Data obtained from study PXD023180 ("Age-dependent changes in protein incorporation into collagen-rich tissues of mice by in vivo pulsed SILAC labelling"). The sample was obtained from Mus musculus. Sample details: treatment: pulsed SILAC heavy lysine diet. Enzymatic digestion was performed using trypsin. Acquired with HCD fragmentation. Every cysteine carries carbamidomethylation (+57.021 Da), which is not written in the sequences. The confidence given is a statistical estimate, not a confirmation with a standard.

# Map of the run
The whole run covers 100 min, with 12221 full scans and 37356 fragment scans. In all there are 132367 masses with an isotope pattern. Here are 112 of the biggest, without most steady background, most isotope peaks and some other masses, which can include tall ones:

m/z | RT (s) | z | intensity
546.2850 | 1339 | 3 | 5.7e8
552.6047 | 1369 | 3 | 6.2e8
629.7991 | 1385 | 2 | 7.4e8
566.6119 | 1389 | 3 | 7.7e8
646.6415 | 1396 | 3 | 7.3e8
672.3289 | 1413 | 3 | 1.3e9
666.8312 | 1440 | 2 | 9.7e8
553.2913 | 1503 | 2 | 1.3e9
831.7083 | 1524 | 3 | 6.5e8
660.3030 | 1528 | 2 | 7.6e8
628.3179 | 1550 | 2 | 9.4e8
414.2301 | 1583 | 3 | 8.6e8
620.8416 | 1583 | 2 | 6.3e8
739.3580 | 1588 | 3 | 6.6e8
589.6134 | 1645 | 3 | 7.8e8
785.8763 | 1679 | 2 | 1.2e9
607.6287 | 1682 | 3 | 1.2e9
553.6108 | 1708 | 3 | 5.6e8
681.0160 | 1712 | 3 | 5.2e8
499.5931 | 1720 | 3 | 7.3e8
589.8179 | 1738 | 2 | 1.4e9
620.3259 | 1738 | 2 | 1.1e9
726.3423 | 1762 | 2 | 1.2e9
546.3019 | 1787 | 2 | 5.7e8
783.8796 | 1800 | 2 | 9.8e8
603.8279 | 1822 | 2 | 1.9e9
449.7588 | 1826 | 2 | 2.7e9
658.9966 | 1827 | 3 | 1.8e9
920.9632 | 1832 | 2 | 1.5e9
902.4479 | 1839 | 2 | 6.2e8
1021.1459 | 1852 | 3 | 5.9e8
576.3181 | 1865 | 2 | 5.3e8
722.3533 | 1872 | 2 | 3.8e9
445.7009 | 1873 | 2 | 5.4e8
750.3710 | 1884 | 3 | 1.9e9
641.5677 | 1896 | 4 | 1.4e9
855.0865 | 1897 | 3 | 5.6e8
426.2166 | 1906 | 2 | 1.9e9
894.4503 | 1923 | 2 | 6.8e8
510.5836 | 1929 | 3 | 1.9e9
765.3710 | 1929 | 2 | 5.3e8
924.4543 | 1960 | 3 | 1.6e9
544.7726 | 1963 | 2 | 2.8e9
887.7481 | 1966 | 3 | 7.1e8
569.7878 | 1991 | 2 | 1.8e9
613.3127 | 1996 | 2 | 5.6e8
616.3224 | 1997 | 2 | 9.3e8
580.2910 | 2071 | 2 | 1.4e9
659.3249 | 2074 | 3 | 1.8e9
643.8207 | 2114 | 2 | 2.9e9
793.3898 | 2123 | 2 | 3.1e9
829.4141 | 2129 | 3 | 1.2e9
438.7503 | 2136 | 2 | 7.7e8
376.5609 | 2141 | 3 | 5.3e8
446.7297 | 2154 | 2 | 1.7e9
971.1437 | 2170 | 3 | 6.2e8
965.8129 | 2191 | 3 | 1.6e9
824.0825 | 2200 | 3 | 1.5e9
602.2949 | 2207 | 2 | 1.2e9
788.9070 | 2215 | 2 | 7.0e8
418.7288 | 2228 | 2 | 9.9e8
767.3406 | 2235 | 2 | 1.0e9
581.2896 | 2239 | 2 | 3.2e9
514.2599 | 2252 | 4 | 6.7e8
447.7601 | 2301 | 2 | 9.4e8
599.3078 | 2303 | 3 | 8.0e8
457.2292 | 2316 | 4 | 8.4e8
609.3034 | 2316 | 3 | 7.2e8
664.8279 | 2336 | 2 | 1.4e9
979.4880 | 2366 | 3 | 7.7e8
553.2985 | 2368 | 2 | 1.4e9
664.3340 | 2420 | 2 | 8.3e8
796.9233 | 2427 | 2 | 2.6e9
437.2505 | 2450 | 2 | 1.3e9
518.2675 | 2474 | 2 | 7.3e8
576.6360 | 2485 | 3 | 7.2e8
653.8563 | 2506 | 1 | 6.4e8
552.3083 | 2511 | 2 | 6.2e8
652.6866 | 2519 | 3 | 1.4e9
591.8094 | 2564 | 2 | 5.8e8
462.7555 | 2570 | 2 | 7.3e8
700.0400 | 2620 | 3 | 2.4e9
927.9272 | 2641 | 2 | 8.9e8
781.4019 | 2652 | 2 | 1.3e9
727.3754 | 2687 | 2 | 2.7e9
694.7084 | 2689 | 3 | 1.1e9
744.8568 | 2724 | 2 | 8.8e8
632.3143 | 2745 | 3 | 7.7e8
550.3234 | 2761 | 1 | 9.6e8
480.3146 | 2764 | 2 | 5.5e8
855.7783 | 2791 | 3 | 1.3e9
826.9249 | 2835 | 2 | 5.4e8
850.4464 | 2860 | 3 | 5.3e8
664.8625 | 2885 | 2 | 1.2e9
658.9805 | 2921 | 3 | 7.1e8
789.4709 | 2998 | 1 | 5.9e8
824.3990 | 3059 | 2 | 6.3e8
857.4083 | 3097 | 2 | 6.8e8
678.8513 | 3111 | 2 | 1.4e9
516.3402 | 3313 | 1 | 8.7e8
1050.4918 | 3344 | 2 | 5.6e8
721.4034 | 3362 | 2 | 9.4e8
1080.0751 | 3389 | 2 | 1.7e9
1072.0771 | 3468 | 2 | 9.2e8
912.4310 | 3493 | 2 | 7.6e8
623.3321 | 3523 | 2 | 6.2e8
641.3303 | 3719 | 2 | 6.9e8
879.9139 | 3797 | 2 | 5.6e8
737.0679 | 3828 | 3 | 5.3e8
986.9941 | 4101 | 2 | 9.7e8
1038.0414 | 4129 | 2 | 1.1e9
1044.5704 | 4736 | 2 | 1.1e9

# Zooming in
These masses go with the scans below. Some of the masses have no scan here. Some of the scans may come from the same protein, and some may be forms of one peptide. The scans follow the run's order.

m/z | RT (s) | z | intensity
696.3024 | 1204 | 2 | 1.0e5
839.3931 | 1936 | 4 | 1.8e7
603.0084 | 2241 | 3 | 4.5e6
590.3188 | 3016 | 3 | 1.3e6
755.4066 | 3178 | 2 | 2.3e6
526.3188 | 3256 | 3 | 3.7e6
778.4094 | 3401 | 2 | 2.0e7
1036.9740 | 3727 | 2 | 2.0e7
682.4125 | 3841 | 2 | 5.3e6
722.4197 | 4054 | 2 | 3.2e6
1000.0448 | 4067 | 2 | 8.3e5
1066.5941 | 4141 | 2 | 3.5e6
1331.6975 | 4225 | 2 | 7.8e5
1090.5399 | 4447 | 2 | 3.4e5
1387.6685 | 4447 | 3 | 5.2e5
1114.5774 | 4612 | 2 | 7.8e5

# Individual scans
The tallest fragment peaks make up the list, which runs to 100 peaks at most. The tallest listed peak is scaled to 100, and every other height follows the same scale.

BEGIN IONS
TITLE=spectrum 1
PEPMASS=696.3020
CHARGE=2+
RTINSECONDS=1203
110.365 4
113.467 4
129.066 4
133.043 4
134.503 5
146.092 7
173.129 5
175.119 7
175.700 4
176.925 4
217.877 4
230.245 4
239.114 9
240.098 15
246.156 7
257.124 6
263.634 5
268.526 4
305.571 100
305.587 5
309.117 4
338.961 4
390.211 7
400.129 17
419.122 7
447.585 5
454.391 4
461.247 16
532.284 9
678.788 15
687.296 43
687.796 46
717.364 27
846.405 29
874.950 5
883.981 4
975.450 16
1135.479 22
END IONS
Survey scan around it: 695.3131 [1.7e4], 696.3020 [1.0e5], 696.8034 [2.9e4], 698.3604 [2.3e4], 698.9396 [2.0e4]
Fragment ions:
y1: 175.119
y3: 390.211
y4: 461.247
y5: 532.284
y7: 717.364
y8: 846.405
y9: 975.450
y10: 1135.479
b2: 257.124
b2-H2O: 239.114
b2-NH3: 240.098
b3-NH3: 400.129
p-H2O^2: 687.296
CEE internal: 419.122
immonium C(cam): 133.043
p-H2O^2 isotope: 687.796
Interpretation: QQCEEGQAASQR
Conf.: confident, 99%
Protein: EMILIN-3 (Emilin3, P59900)

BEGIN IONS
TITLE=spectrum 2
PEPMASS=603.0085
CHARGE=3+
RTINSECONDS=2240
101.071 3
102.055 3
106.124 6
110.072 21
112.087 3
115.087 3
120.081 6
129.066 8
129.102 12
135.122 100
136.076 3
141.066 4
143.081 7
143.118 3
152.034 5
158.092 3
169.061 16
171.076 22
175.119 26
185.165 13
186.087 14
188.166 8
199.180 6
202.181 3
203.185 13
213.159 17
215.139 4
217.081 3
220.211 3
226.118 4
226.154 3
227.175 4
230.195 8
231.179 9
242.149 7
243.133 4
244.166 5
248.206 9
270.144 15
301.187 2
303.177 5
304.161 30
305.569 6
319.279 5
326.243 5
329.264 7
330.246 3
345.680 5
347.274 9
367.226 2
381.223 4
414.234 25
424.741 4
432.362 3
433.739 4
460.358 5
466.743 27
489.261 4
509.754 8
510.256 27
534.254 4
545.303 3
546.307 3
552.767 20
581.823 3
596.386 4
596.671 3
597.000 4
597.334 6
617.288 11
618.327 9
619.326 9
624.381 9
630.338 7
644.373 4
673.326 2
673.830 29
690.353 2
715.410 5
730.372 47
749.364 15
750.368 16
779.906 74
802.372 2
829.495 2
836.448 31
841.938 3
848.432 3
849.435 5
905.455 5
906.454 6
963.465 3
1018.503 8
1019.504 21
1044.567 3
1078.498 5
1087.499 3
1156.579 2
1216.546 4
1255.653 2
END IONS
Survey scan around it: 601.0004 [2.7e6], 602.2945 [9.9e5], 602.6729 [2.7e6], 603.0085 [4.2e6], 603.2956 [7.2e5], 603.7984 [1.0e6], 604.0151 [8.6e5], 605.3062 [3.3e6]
Fragment ions:
y1: 175.119
y2: 303.177
y4: 545.303
y5: 644.373
y6: 715.410
y9: 1044.567
b3^2: 158.092
b6: 624.381
b7^2: 381.223
b8^2: 424.741
b9^2: 489.261
b2-H2O: 141.066
a6: 596.386
immonium Q: 101.071
immonium E: 102.055
immonium H: 110.072
immonium R-NH3: 112.087
y4 isotope: 546.307
Interpretation: SARPLVHSELAVLEQR as its M+2 isotope
Conf.: probable, 90%
Protein: EMILIN-3 (Emilin3, P59900)

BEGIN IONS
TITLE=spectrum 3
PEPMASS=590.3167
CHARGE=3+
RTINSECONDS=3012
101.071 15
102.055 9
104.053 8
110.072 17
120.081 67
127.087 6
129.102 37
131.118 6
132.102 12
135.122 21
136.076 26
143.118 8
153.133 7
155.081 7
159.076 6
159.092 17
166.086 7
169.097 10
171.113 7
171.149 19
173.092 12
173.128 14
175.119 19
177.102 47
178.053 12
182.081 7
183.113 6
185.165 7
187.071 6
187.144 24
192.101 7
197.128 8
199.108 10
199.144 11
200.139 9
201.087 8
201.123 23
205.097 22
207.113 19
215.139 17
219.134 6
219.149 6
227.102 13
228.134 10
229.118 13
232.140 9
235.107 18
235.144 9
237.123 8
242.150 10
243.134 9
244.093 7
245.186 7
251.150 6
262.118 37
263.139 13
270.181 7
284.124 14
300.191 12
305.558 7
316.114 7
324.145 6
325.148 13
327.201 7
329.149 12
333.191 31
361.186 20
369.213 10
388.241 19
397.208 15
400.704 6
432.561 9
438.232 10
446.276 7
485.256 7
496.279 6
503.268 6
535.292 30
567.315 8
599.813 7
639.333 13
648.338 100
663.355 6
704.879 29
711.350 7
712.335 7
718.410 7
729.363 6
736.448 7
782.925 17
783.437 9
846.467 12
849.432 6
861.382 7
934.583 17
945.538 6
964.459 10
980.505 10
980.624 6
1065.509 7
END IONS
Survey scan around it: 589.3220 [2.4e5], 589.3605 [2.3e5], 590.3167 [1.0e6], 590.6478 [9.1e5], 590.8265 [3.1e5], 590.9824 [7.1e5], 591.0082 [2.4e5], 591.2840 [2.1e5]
Fragment ions:
y1: 175.119
y2: 232.140
y3: 388.241
y4: 503.268
y6: 729.363
y7^2: 400.704
y10^2: 535.292
y11^2: 599.813
y12^2: 648.338
y13^2: 704.879
y15^2: 782.925
b2: 205.097
b3: 262.118
b4: 361.186
y4-H2O: 485.256
y4-H2O^2: 243.134
y6-H2O: 711.350
y6-NH3: 712.335
y12-H2O^2: 639.333
a2: 177.102
a4: 333.191
GVI internal: 270.181
PEG internal: 284.124
IPEG internal: 397.208
PEGLV internal: 496.279
PEGLVA internal: 567.315
immonium E: 102.055
immonium F: 120.081
Interpretation: GFGVIPEGLVAPEDRGR
Conf.: confident, 99%
Protein: EMILIN-3 (Emilin3, P59900)

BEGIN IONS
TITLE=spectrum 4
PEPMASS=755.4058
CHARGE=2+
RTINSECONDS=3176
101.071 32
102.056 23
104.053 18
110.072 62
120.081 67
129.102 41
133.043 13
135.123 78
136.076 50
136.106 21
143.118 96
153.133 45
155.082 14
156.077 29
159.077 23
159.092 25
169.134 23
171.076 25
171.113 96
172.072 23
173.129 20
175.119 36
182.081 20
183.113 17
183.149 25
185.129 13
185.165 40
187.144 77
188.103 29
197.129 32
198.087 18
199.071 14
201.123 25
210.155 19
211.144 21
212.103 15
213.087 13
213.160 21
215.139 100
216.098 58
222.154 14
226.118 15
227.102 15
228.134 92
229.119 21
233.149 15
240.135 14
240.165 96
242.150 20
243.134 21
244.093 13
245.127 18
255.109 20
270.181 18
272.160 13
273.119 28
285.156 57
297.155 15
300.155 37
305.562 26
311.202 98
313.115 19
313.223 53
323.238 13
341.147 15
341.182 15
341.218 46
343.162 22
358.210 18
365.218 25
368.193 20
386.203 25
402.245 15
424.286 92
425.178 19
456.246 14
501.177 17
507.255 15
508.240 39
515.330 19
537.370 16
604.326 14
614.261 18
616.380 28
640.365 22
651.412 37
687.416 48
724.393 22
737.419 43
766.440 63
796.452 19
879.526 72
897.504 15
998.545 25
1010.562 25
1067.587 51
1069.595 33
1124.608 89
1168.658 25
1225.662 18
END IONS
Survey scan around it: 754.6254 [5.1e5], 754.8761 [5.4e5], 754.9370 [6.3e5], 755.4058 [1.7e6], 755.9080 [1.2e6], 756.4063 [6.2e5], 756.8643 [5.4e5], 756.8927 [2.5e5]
Fragment ions:
y1: 153.133
y2: 240.165
y3: 311.202
y4: 424.286
y5: 537.370
y6: 651.412
y7: 766.440
y8: 879.526
y9: 1010.562
y10: 1067.587
y11: 1124.608
y12: 1225.662
b2: 171.113
b3: 285.156
b4: 386.203
y1-H2O: 135.123
y1-NH3: 136.106
y2-H2O: 222.154
y12-H2O^2: 604.326
b4-H2O: 368.193
b7-NH3: 614.261
a2: 143.118
a4: 358.210
TGG-H2O internal: 198.087
TGG internal: 216.098
GNT-H2O internal: 255.109
LAS internal: 272.160
GNT internal: 273.119
NIL internal: 341.218
LDN internal: 343.162
LDNI internal: 456.246
immonium M: 104.053
Interpretation: IGNTGGMLDNILASK[Label:13C(6)]
Conf.: confident, 99%
Protein: ATP-citrate synthase (Acly, Q91V92)

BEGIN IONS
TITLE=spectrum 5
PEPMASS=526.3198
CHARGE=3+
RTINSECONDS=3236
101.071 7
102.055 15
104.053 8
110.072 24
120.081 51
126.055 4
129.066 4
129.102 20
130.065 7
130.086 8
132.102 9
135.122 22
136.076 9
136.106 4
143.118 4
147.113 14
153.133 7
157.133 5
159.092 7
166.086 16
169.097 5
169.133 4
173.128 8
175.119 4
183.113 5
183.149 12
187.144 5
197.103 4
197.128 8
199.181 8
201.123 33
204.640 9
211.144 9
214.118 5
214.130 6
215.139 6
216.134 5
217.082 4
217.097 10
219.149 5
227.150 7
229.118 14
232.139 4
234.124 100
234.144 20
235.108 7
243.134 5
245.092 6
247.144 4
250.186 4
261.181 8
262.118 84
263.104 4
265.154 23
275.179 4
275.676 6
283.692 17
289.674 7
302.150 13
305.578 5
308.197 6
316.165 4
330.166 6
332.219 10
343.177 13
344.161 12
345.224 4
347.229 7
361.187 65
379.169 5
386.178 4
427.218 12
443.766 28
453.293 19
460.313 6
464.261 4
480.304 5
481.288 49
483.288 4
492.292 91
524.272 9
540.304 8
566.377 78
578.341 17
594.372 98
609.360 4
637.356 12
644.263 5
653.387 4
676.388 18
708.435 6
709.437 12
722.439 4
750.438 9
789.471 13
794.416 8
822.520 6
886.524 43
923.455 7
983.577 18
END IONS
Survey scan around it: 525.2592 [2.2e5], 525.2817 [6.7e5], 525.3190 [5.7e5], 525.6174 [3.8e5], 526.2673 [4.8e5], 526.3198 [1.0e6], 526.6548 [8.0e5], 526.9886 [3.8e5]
Fragment ions:
y1: 147.113
y2: 234.144
y3: 347.229
y4: 460.313
y6: 676.388
y7: 789.471
y8: 886.524
y8^2: 443.766
y9: 983.577
y9^2: 492.292
b2: 214.130
b5: 481.288
b6: 594.372
y1-H2O: 129.102
y1-NH3: 130.086
y2-H2O: 216.134
y9-H2O^2: 483.288
b2-NH3: 197.103
b5-NH3: 464.261
b5-H2O^2: 232.139
a5: 453.293
a6: 566.377
IPP internal: 308.197
LSE internal: 330.166
PLSE internal: 427.218
PPLSE internal: 524.272
PLSEI internal: 540.304
PPLSEI internal: 637.356
PLSEIL internal: 653.387
immonium E: 102.055
Interpretation: GRGPLIPPLSEILSK
Conf.: confident, 99%
Protein: EMILIN-3 (Emilin3, P59900)

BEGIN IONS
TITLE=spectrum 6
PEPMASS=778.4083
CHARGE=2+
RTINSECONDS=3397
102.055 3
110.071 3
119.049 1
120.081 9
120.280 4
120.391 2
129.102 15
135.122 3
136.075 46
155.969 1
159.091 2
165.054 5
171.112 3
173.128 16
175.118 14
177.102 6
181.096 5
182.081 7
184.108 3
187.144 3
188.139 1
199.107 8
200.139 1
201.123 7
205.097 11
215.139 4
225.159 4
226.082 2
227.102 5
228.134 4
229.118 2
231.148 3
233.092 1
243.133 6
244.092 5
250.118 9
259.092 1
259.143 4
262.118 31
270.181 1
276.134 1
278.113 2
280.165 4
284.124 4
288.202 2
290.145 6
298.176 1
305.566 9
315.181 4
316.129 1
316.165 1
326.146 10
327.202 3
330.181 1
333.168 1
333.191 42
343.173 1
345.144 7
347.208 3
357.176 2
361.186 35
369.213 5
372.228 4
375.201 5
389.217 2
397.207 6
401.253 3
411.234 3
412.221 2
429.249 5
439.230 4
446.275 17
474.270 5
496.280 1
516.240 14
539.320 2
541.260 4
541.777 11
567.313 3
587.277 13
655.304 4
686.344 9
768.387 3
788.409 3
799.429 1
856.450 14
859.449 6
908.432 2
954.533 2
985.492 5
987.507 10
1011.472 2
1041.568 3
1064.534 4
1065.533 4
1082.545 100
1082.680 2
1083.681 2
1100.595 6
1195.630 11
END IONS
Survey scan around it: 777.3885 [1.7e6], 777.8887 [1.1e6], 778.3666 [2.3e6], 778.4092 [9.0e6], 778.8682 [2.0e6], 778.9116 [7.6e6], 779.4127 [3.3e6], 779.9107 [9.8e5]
Relative to scan 3, this peptide measures about 213.13 Da lighter. Recurring here: that scan's b2, b3, b4 and y1. Shifted by that mass, divided by the ion's charge: scan 3's y4 to 290.145 (y2 here), y6 to 516.240 (y4 here), y12^2 to 541.777 (y10^2 here).
Fragment ions:
y1: 175.118
y2: 290.145
y4: 516.240
y5: 587.277
y6: 686.344
y7: 799.429
y8: 856.450
y9: 985.492
y10: 1082.545
y10^2: 541.777
y11: 1195.630
b2: 205.097
b3: 262.118
b4: 361.186
b5: 474.270
y10-H2O: 1064.534
b4-H2O: 343.173
a2: 177.102
a4: 333.191
a5: 446.275
GL internal: 171.112
PE-CO internal: 199.107
PE internal: 227.102
GVI internal: 270.181
PEG internal: 284.124
IPEG internal: 397.207
PEGLVA internal: 567.313
immonium E: 102.055
immonium F: 120.081
y10-H2O isotope: 1065.533
Interpretation: GFGVIPEGLVAPEDR
Conf.: confident, 99%
Protein: EMILIN-3 (Emilin3, P59900)

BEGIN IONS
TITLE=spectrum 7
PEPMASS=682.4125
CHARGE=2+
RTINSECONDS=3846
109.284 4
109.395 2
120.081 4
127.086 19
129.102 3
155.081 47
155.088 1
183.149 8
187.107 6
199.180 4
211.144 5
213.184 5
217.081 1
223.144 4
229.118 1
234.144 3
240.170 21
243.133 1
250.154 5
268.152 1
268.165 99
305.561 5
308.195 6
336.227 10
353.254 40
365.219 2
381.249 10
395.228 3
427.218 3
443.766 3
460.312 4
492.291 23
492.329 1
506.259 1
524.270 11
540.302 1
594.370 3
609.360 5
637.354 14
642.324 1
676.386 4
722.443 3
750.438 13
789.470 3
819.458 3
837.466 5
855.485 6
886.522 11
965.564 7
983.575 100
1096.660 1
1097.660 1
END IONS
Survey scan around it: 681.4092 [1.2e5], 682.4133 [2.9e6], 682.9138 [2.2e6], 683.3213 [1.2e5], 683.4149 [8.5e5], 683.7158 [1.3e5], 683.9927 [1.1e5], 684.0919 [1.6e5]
Compared with scan 5, the neutral mass is about 213.13 Da lighter. The peaks in common include scan 5's y2, y4, y6, y7, y8, y8^2, y9 and y9^2. Shifted by that mass: that scan's b5 to 268.165 (b3 here), b6 to 381.249 (b4 here).
Fragment ions:
y2: 234.144
y4: 460.312
y6: 676.386
y7: 789.470
y8: 886.522
y8^2: 443.766
y9: 983.575
y9^2: 492.291
y10: 1096.660
b2: 155.081
b3: 268.165
b4: 381.249
y1-H2O: 129.102
y9-H2O: 965.564
b3-H2O: 250.154
a2: 127.086
a3: 240.170
a4: 353.254
PL-CO internal: 183.149
PL internal: 211.144
SE internal: 217.081
EI internal: 243.133
IPP internal: 308.195
PPLS internal: 395.228
PLSE internal: 427.218
PPLSE internal: 524.270
PLSEI internal: 540.302
PPLSEI internal: 637.354
y10 isotope: 1097.660
Interpretation: GPLIPPLSEILSK
Conf.: confident, 99%
Protein: EMILIN-3 (Emilin3, P59900)

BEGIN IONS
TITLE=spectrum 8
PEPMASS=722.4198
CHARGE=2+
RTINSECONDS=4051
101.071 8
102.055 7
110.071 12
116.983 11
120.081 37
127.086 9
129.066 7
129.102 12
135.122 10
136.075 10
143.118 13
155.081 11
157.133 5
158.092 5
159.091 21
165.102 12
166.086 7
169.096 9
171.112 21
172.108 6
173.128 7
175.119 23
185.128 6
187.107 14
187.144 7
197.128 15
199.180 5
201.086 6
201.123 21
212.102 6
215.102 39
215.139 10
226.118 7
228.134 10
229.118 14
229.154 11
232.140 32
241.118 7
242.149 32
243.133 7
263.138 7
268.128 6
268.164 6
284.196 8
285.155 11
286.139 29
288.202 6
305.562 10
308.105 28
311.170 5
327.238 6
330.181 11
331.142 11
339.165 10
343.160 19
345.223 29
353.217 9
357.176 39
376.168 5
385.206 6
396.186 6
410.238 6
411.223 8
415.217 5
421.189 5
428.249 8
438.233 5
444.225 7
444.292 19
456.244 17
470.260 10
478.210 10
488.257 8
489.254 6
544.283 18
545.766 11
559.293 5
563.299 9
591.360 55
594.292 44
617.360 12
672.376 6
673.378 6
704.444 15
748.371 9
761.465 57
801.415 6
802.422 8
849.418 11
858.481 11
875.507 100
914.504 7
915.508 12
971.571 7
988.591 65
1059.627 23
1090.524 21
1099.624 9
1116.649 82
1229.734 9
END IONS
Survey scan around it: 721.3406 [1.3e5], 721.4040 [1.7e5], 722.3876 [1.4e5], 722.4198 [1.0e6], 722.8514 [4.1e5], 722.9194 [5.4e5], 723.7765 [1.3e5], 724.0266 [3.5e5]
Fragment ions:
y1: 175.119
y2: 232.140
y3: 345.223
y4: 444.292
y5: 591.360
y6: 704.444
y7: 761.465
y8: 875.507
y9: 988.591
y10: 1059.627
y11: 1116.649
y12: 1229.734
b2: 215.102
b4: 385.206
b5: 456.244
y1-NH3: 158.092
y8-NH3: 858.481
y9-NH3: 971.571
b5-H2O: 438.233
a2: 187.107
a5: 428.249
GA-CO internal: 101.071
GA internal: 129.066
IG-CO internal: 143.118
AL-CO internal: 157.133
IG internal: 171.112
AL internal: 185.128
DI-CO internal: 201.123
LN internal: 228.134
DI internal: 229.118
IGA internal: 242.149
LNG internal: 285.155
DIG internal: 286.139
DIGA internal: 357.176
immonium F: 120.081
Interpretation: VDIGALNGIFVLGR
Conf.: confident, 99%
Protein: ATP-citrate synthase (Acly, Q91V92)

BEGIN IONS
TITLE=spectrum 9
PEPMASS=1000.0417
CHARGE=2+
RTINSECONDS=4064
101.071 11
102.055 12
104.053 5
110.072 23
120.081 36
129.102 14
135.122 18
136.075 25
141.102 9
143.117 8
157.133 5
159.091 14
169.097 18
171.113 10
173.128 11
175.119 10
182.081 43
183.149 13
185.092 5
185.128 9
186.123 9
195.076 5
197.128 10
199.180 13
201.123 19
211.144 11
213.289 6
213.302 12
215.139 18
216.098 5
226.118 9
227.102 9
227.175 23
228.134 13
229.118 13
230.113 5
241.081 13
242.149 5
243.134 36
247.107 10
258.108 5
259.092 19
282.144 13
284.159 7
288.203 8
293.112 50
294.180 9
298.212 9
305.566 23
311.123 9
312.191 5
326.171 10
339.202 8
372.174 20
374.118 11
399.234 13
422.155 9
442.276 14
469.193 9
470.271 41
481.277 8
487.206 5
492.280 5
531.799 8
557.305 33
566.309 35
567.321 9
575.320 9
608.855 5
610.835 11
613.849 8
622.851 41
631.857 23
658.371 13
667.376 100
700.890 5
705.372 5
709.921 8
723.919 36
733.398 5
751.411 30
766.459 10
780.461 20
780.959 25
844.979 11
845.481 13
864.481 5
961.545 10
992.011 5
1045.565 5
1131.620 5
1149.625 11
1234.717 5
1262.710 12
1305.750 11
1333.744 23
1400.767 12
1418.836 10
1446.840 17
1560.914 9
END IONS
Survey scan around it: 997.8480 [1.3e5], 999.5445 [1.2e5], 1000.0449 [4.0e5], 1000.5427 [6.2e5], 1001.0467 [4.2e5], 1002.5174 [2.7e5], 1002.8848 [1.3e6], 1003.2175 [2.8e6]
Fragment ions:
y1: 182.081
y2: 311.123
b3: 399.234
b4: 470.271
b5: 567.321
b7: 751.411
b9: 961.545
b9^2: 481.277
b10^2: 531.799
b11: 1149.625
b11^2: 575.320
b12: 1262.710
b12^2: 631.857
b13: 1333.744
b13^2: 667.376
b14: 1446.840
b14^2: 723.919
b15^2: 780.461
b16^2: 844.979
y2-H2O: 293.112
y3-H2O: 422.155
b7-H2O: 733.398
b10-NH3: 1045.565
b11-H2O: 1131.620
b11-H2O^2: 566.309
b12-H2O^2: 622.851
b13-H2O^2: 658.371
a4: 442.276
a12: 1234.717
a13: 1305.750
a14: 1418.836
AP-CO internal: 141.102
LA-CO internal: 157.133
AP internal: 169.097
SL-CO internal: 173.128
PL-CO internal: 183.149
PS internal: 185.092
LA internal: 185.128
LT-H2O internal: 197.128
LL-CO internal: 199.180
SL internal: 201.123
PL internal: 211.144
LT internal: 215.139
LL internal: 227.175
EE-H2O internal: 241.081
LE internal: 243.134
EE internal: 259.092
PPS internal: 282.144
PLT-H2O internal: 294.180
LAL internal: 298.212
PLT internal: 312.191
LEE internal: 372.174
PPSPL internal: 492.280
immonium E: 102.055
immonium Y: 136.075
b15^2 isotope: 780.959
b16^2 isotope: 845.481
Interpretation: LREAPPSPLTSLALLEEY
Conf.: confident, 99%
Protein: EMILIN-3 (Emilin3, P59900)

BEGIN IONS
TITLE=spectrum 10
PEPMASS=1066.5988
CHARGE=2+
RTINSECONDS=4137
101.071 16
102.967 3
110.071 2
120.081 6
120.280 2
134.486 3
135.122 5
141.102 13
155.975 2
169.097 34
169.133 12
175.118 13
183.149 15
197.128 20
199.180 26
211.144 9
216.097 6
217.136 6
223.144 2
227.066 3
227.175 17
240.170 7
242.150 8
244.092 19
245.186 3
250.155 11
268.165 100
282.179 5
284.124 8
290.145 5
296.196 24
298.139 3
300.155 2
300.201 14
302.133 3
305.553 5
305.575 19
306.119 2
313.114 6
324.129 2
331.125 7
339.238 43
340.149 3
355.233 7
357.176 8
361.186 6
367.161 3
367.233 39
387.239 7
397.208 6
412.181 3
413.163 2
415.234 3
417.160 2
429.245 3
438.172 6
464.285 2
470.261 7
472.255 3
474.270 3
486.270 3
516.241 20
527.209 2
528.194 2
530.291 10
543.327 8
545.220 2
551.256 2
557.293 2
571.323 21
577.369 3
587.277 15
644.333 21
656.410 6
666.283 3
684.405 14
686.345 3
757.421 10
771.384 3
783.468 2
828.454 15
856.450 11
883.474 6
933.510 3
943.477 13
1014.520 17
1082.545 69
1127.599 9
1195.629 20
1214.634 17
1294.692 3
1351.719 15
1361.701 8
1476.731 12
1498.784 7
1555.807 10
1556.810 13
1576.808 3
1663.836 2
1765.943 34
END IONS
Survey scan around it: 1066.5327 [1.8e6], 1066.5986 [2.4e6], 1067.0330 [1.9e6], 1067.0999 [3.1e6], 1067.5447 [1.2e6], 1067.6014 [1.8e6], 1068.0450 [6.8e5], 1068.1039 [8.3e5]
Against scan 6, this peptide measures about 576.38 Da heavier. Recurring here: scan 6's y1, y2, y4, y5, y6, y8, y10 and y11.
Fragment ions:
y1: 175.118
y2: 290.145
y4: 516.241
y5: 587.277
y6: 686.345
y8: 856.450
y10: 1082.545
y11: 1195.629
y12: 1294.692
y13: 1351.719
y14: 1498.784
y15: 1555.807
y17: 1765.943
y17^2: 883.474
b2: 169.097
b3: 268.165
b4: 367.233
b5: 464.285
b6: 577.369
b3-H2O: 250.155
a2: 141.102
a3: 240.170
a4: 339.238
PV-CO internal: 169.133
PI-CO internal: 183.149
PV internal: 197.128
PI internal: 211.144
PEG internal: 284.124
PVV internal: 296.196
APE internal: 298.139
EGL internal: 300.155
GFGV internal: 361.186
IPEG internal: 397.208
APED internal: 413.163
PIGF internal: 415.234
PIGFG internal: 472.255
PIGFGV internal: 571.323
immonium F: 120.081
y15 isotope: 1556.810
Interpretation: APVVPIGFGVIPEGLVAPEDR
Conf.: probable, 90%
Protein: EMILIN-3 (Emilin3, P59900)

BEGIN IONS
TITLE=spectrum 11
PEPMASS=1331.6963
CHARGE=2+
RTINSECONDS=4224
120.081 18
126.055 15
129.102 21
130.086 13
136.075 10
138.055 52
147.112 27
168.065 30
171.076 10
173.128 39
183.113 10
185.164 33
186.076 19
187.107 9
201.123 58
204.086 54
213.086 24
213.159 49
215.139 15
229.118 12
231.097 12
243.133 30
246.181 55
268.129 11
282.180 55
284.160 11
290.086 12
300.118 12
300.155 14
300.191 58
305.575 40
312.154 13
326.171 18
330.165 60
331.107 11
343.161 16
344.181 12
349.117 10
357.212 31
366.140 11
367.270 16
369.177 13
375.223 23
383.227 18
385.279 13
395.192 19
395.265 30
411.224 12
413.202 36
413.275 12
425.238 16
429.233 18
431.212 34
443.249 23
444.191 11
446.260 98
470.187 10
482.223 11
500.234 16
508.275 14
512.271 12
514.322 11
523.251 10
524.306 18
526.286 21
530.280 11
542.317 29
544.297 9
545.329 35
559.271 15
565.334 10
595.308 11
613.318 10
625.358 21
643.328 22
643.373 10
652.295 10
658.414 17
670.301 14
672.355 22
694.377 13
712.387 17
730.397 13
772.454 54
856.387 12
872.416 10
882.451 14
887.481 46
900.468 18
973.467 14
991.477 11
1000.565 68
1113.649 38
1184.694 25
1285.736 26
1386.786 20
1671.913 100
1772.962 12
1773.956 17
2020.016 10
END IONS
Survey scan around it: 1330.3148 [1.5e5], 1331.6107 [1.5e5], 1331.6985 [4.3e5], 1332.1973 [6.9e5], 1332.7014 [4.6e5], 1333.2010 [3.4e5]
Fragment ions:
y1: 147.112
y2: 246.181
y3: 375.223
y4: 446.260
y5: 545.329
y6: 658.414
y7: 772.454
y8: 887.481
y9: 1000.565
y10: 1113.649
y11: 1184.694
y12: 1285.736
y13: 1386.786
y16: 1671.913
y17: 1772.962
y19: 2020.016
b2: 213.159
b3: 300.191
b4: 413.275
b5: 542.317
b7: 730.397
b9: 991.477
y1-H2O: 129.102
y1-NH3: 130.086
y3-H2O: 357.212
y4-NH3: 429.233
b3-H2O: 282.180
b4-H2O: 395.265
b5-H2O: 524.306
b6-H2O: 625.358
b7-H2O: 712.387
b8-H2O: 872.416
b9-H2O: 973.467
a2: 185.164
a4: 385.279
a5: 514.322
SL-CO internal: 173.128
SL-H2O internal: 183.113
VS internal: 187.107
SL internal: 201.123
ET-H2O internal: 213.086
LE-CO internal: 215.139
LD internal: 229.118
ET internal: 231.097
LE internal: 243.133
VAE internal: 300.155
SLE-H2O internal: 312.154
LET-H2O internal: 326.171
SLE internal: 330.165
TSC-H2O internal: 331.107
LDN internal: 343.161
LET internal: 344.181
TSC internal: 349.117
SLET internal: 431.212
PSTTTA internal: 559.271
y17 isotope: 1773.956
Interpretation: LVSLETSCTPSTTTAILDNLVAEVK
Conf.: confident, 99%
Protein: EMILIN-3 (Emilin3, P59900)

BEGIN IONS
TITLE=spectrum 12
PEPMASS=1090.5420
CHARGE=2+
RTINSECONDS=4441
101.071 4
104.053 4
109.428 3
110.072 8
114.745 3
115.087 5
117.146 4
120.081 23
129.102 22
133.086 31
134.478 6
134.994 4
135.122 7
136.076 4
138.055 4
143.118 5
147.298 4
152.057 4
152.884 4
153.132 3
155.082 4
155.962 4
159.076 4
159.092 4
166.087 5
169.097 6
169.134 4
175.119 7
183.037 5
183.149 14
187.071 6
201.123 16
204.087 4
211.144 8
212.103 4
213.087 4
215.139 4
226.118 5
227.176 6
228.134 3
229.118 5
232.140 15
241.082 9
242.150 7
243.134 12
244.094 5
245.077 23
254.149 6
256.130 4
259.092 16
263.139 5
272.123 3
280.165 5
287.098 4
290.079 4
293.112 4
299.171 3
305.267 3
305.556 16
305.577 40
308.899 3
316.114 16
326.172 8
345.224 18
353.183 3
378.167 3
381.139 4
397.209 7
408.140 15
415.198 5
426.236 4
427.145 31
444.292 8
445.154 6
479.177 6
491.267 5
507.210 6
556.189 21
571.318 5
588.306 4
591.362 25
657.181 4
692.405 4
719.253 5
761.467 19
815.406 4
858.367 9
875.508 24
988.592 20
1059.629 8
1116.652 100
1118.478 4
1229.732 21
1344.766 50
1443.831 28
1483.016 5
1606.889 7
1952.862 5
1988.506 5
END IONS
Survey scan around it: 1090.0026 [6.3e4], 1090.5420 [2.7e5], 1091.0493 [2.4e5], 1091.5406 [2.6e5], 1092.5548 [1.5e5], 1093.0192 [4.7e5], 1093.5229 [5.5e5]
Compared with scan 8, this peptide measures about 736.24 Da heavier. Recurring here: that scan's y4, y5, y7, y8, y9, y10, y11 and y12.
Fragment ions:
y1: 175.119
y2: 232.140
y3: 345.224
y4: 444.292
y5: 591.362
y7: 761.467
y8: 875.508
y9: 988.592
y10: 1059.629
y11: 1116.652
y12: 1229.732
y13: 1344.766
y14: 1443.831
y15: 1606.889
b2: 259.092
b4: 445.154
b2-H2O: 241.082
b4-H2O: 427.145
b5-H2O: 556.189
b6-H2O: 719.253
AD-CO internal: 159.076
AD internal: 187.071
DI-CO internal: 201.123
LN internal: 228.134
DI internal: 229.118
IGA internal: 242.150
DE internal: 245.077
YV internal: 263.139
EY internal: 293.112
ALN internal: 299.171
EAD internal: 316.114
YVD internal: 378.167
DEY internal: 408.140
ADEY internal: 479.177
DEYV internal: 507.210
immonium F: 120.081
immonium Y: 136.076
Interpretation: EEADEYVDIGALNGIFVLGR
Conf.: confident, 99%
Protein: ATP-citrate synthase (Acly, Q91V92)

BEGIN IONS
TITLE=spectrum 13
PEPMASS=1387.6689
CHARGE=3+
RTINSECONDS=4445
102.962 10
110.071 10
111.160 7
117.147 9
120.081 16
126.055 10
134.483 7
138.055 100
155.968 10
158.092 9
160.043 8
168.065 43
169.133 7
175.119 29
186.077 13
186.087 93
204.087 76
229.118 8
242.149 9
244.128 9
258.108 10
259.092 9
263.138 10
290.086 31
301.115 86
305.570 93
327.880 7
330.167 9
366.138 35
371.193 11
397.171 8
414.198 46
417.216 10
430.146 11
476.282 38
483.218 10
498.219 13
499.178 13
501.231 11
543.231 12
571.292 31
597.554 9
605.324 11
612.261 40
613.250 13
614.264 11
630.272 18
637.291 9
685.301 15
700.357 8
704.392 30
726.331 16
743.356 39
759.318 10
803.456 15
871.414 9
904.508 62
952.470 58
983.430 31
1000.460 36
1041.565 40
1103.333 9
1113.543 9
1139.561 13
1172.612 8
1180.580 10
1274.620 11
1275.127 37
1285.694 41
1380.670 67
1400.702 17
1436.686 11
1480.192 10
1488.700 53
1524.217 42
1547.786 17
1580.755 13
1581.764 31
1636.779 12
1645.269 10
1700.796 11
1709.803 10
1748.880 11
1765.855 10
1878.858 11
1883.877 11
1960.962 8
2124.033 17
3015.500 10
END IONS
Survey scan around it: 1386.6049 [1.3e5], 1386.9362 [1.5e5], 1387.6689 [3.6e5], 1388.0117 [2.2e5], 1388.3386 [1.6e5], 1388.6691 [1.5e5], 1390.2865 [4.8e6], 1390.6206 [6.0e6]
Fragment ions:
y1: 175.119
y4: 476.282
y5: 605.324
y6: 704.392
y7: 803.456
y8: 904.508
y9: 1041.565
y10: 1172.612
y11: 1285.694
y12: 1400.702
y13: 1547.786
y17: 1960.962
y18: 2124.033
y20^2: 1180.580
y22^2: 1274.620
y24^2: 1380.670
y26^2: 1488.700
y27^2: 1524.217
y28^2: 1580.755
y29^2: 1645.269
y31^2: 1765.855
b2: 186.087
b3: 301.115
b4: 414.198
b5: 501.231
b6: 630.272
b7: 743.356
b8: 871.414
b9: 1000.460
b10: 1113.543
y25-NH3^2: 1436.686
y26-NH3^2: 1480.192
y29-NH3^2: 1636.779
y30-NH3^2: 1700.796
b4-NH3: 397.171
b5-H2O: 483.218
b6-H2O: 612.261
b6-NH3: 613.250
b7-NH3: 726.331
b9-NH3: 983.430
a2: 158.092
DL internal: 229.118
LQ internal: 242.149
QE internal: 258.108
VY internal: 263.138
LSE internal: 330.167
ELQ internal: 371.193
PDSTHV internal: 637.291
immonium H: 110.071
immonium F: 120.081
y22^2 isotope: 1275.127
Interpretation: NADLSELQEIASEPDSTHVYNVAEFDLMHTVVESLTR as its M+1 isotope
Conf.: confident, 99%
Protein: Collagen alpha-1(XIV) chain (Col14a1, Q80X19)

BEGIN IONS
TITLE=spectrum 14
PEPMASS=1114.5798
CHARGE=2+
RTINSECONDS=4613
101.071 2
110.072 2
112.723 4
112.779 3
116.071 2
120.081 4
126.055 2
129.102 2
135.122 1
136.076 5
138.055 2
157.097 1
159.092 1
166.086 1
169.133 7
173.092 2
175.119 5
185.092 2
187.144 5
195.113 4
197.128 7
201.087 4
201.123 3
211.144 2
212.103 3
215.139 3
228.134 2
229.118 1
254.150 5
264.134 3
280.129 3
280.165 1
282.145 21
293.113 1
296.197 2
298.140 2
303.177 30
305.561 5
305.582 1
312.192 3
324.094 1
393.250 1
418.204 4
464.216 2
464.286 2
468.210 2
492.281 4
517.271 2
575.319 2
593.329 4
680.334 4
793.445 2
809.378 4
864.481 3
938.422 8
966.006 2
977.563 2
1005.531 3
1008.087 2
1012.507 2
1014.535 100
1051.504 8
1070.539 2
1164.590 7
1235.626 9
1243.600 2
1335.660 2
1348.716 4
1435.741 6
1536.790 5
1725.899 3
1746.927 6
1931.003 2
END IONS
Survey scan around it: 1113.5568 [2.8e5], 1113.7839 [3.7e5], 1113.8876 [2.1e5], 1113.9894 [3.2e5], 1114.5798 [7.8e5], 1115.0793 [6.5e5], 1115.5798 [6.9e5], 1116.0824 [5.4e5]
Fragment ions:
y1: 175.119
y2: 303.177
y3: 418.204
y4: 517.271
y5: 680.334
y6: 809.378
y7: 938.422
y8: 1051.504
y9: 1164.590
y10: 1235.626
y11: 1348.716
y12: 1435.741
y13: 1536.790
y15: 1746.927
y17: 1931.003
y17^2: 966.006
y18^2: 1014.535
b2: 201.087
b3: 298.140
y18-H2O^2: 1005.531
b3-H2O: 280.129
b5-H2O: 464.216
a2: 173.092
PS-CO internal: 157.097
PS internal: 185.092
LT-CO internal: 187.144
PP internal: 195.113
LT-H2O internal: 197.128
SL internal: 201.123
PL internal: 211.144
LT internal: 215.139
PPS-H2O internal: 264.134
PPS internal: 282.145
EY internal: 293.113
PLT internal: 312.192
PPSPL internal: 492.281
PPSPLT internal: 593.329
immonium Q: 101.071
immonium Y: 136.076
Interpretation: EAPPSPLTSLALLEEYVDQR
Conf.: confident, 99%
Protein: EMILIN-3 (Emilin3, P59900)

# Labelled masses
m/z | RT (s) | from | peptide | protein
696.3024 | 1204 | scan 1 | QQCEEGQAASQR | Emilin3
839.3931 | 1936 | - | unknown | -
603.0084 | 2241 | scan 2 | SARPLVHSELAVLEQR as its M+2 isotope | Emilin3
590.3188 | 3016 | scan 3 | GFGVIPEGLVAPEDRGR | Emilin3
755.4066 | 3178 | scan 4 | IGNTGGMLDNILASK[Label:13C(6)] | Acly
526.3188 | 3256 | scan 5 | GRGPLIPPLSEILSK | Emilin3
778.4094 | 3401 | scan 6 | GFGVIPEGLVAPEDR | Emilin3
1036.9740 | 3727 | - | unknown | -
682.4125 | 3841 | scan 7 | GPLIPPLSEILSK | Emilin3
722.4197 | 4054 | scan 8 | VDIGALNGIFVLGR | Acly
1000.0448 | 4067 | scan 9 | LREAPPSPLTSLALLEEY | Emilin3
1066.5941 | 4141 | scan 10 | APVVPIGFGVIPEGLVAPEDR | Emilin3
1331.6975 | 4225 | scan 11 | LVSLETSCTPSTTTAILDNLVAEVK | Emilin3
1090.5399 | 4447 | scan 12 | EEADEYVDIGALNGIFVLGR | Acly
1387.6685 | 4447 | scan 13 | NADLSELQEIASEPDSTHVYNVAEFDLMHTVVESLTR as its M+1 isotope | Col14a1
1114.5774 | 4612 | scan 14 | EAPPSPLTSLALLEEYVDQR | Emilin3

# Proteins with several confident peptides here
- Scans 1, 2, 3, 5, 6, 7, 9, 10, 11 and 14: 10 peptides of EMILIN-3 (Emilin3, P59900). These scans cover residues 212-247, 279-300, 332-343 and 491-531 of its 758 residues.
- Scans 4, 8 and 12: 3 peptides of ATP-citrate synthase (Acly, Q91V92). These scans cover residues 626-640 and 1036-1055 of its 1091 residues.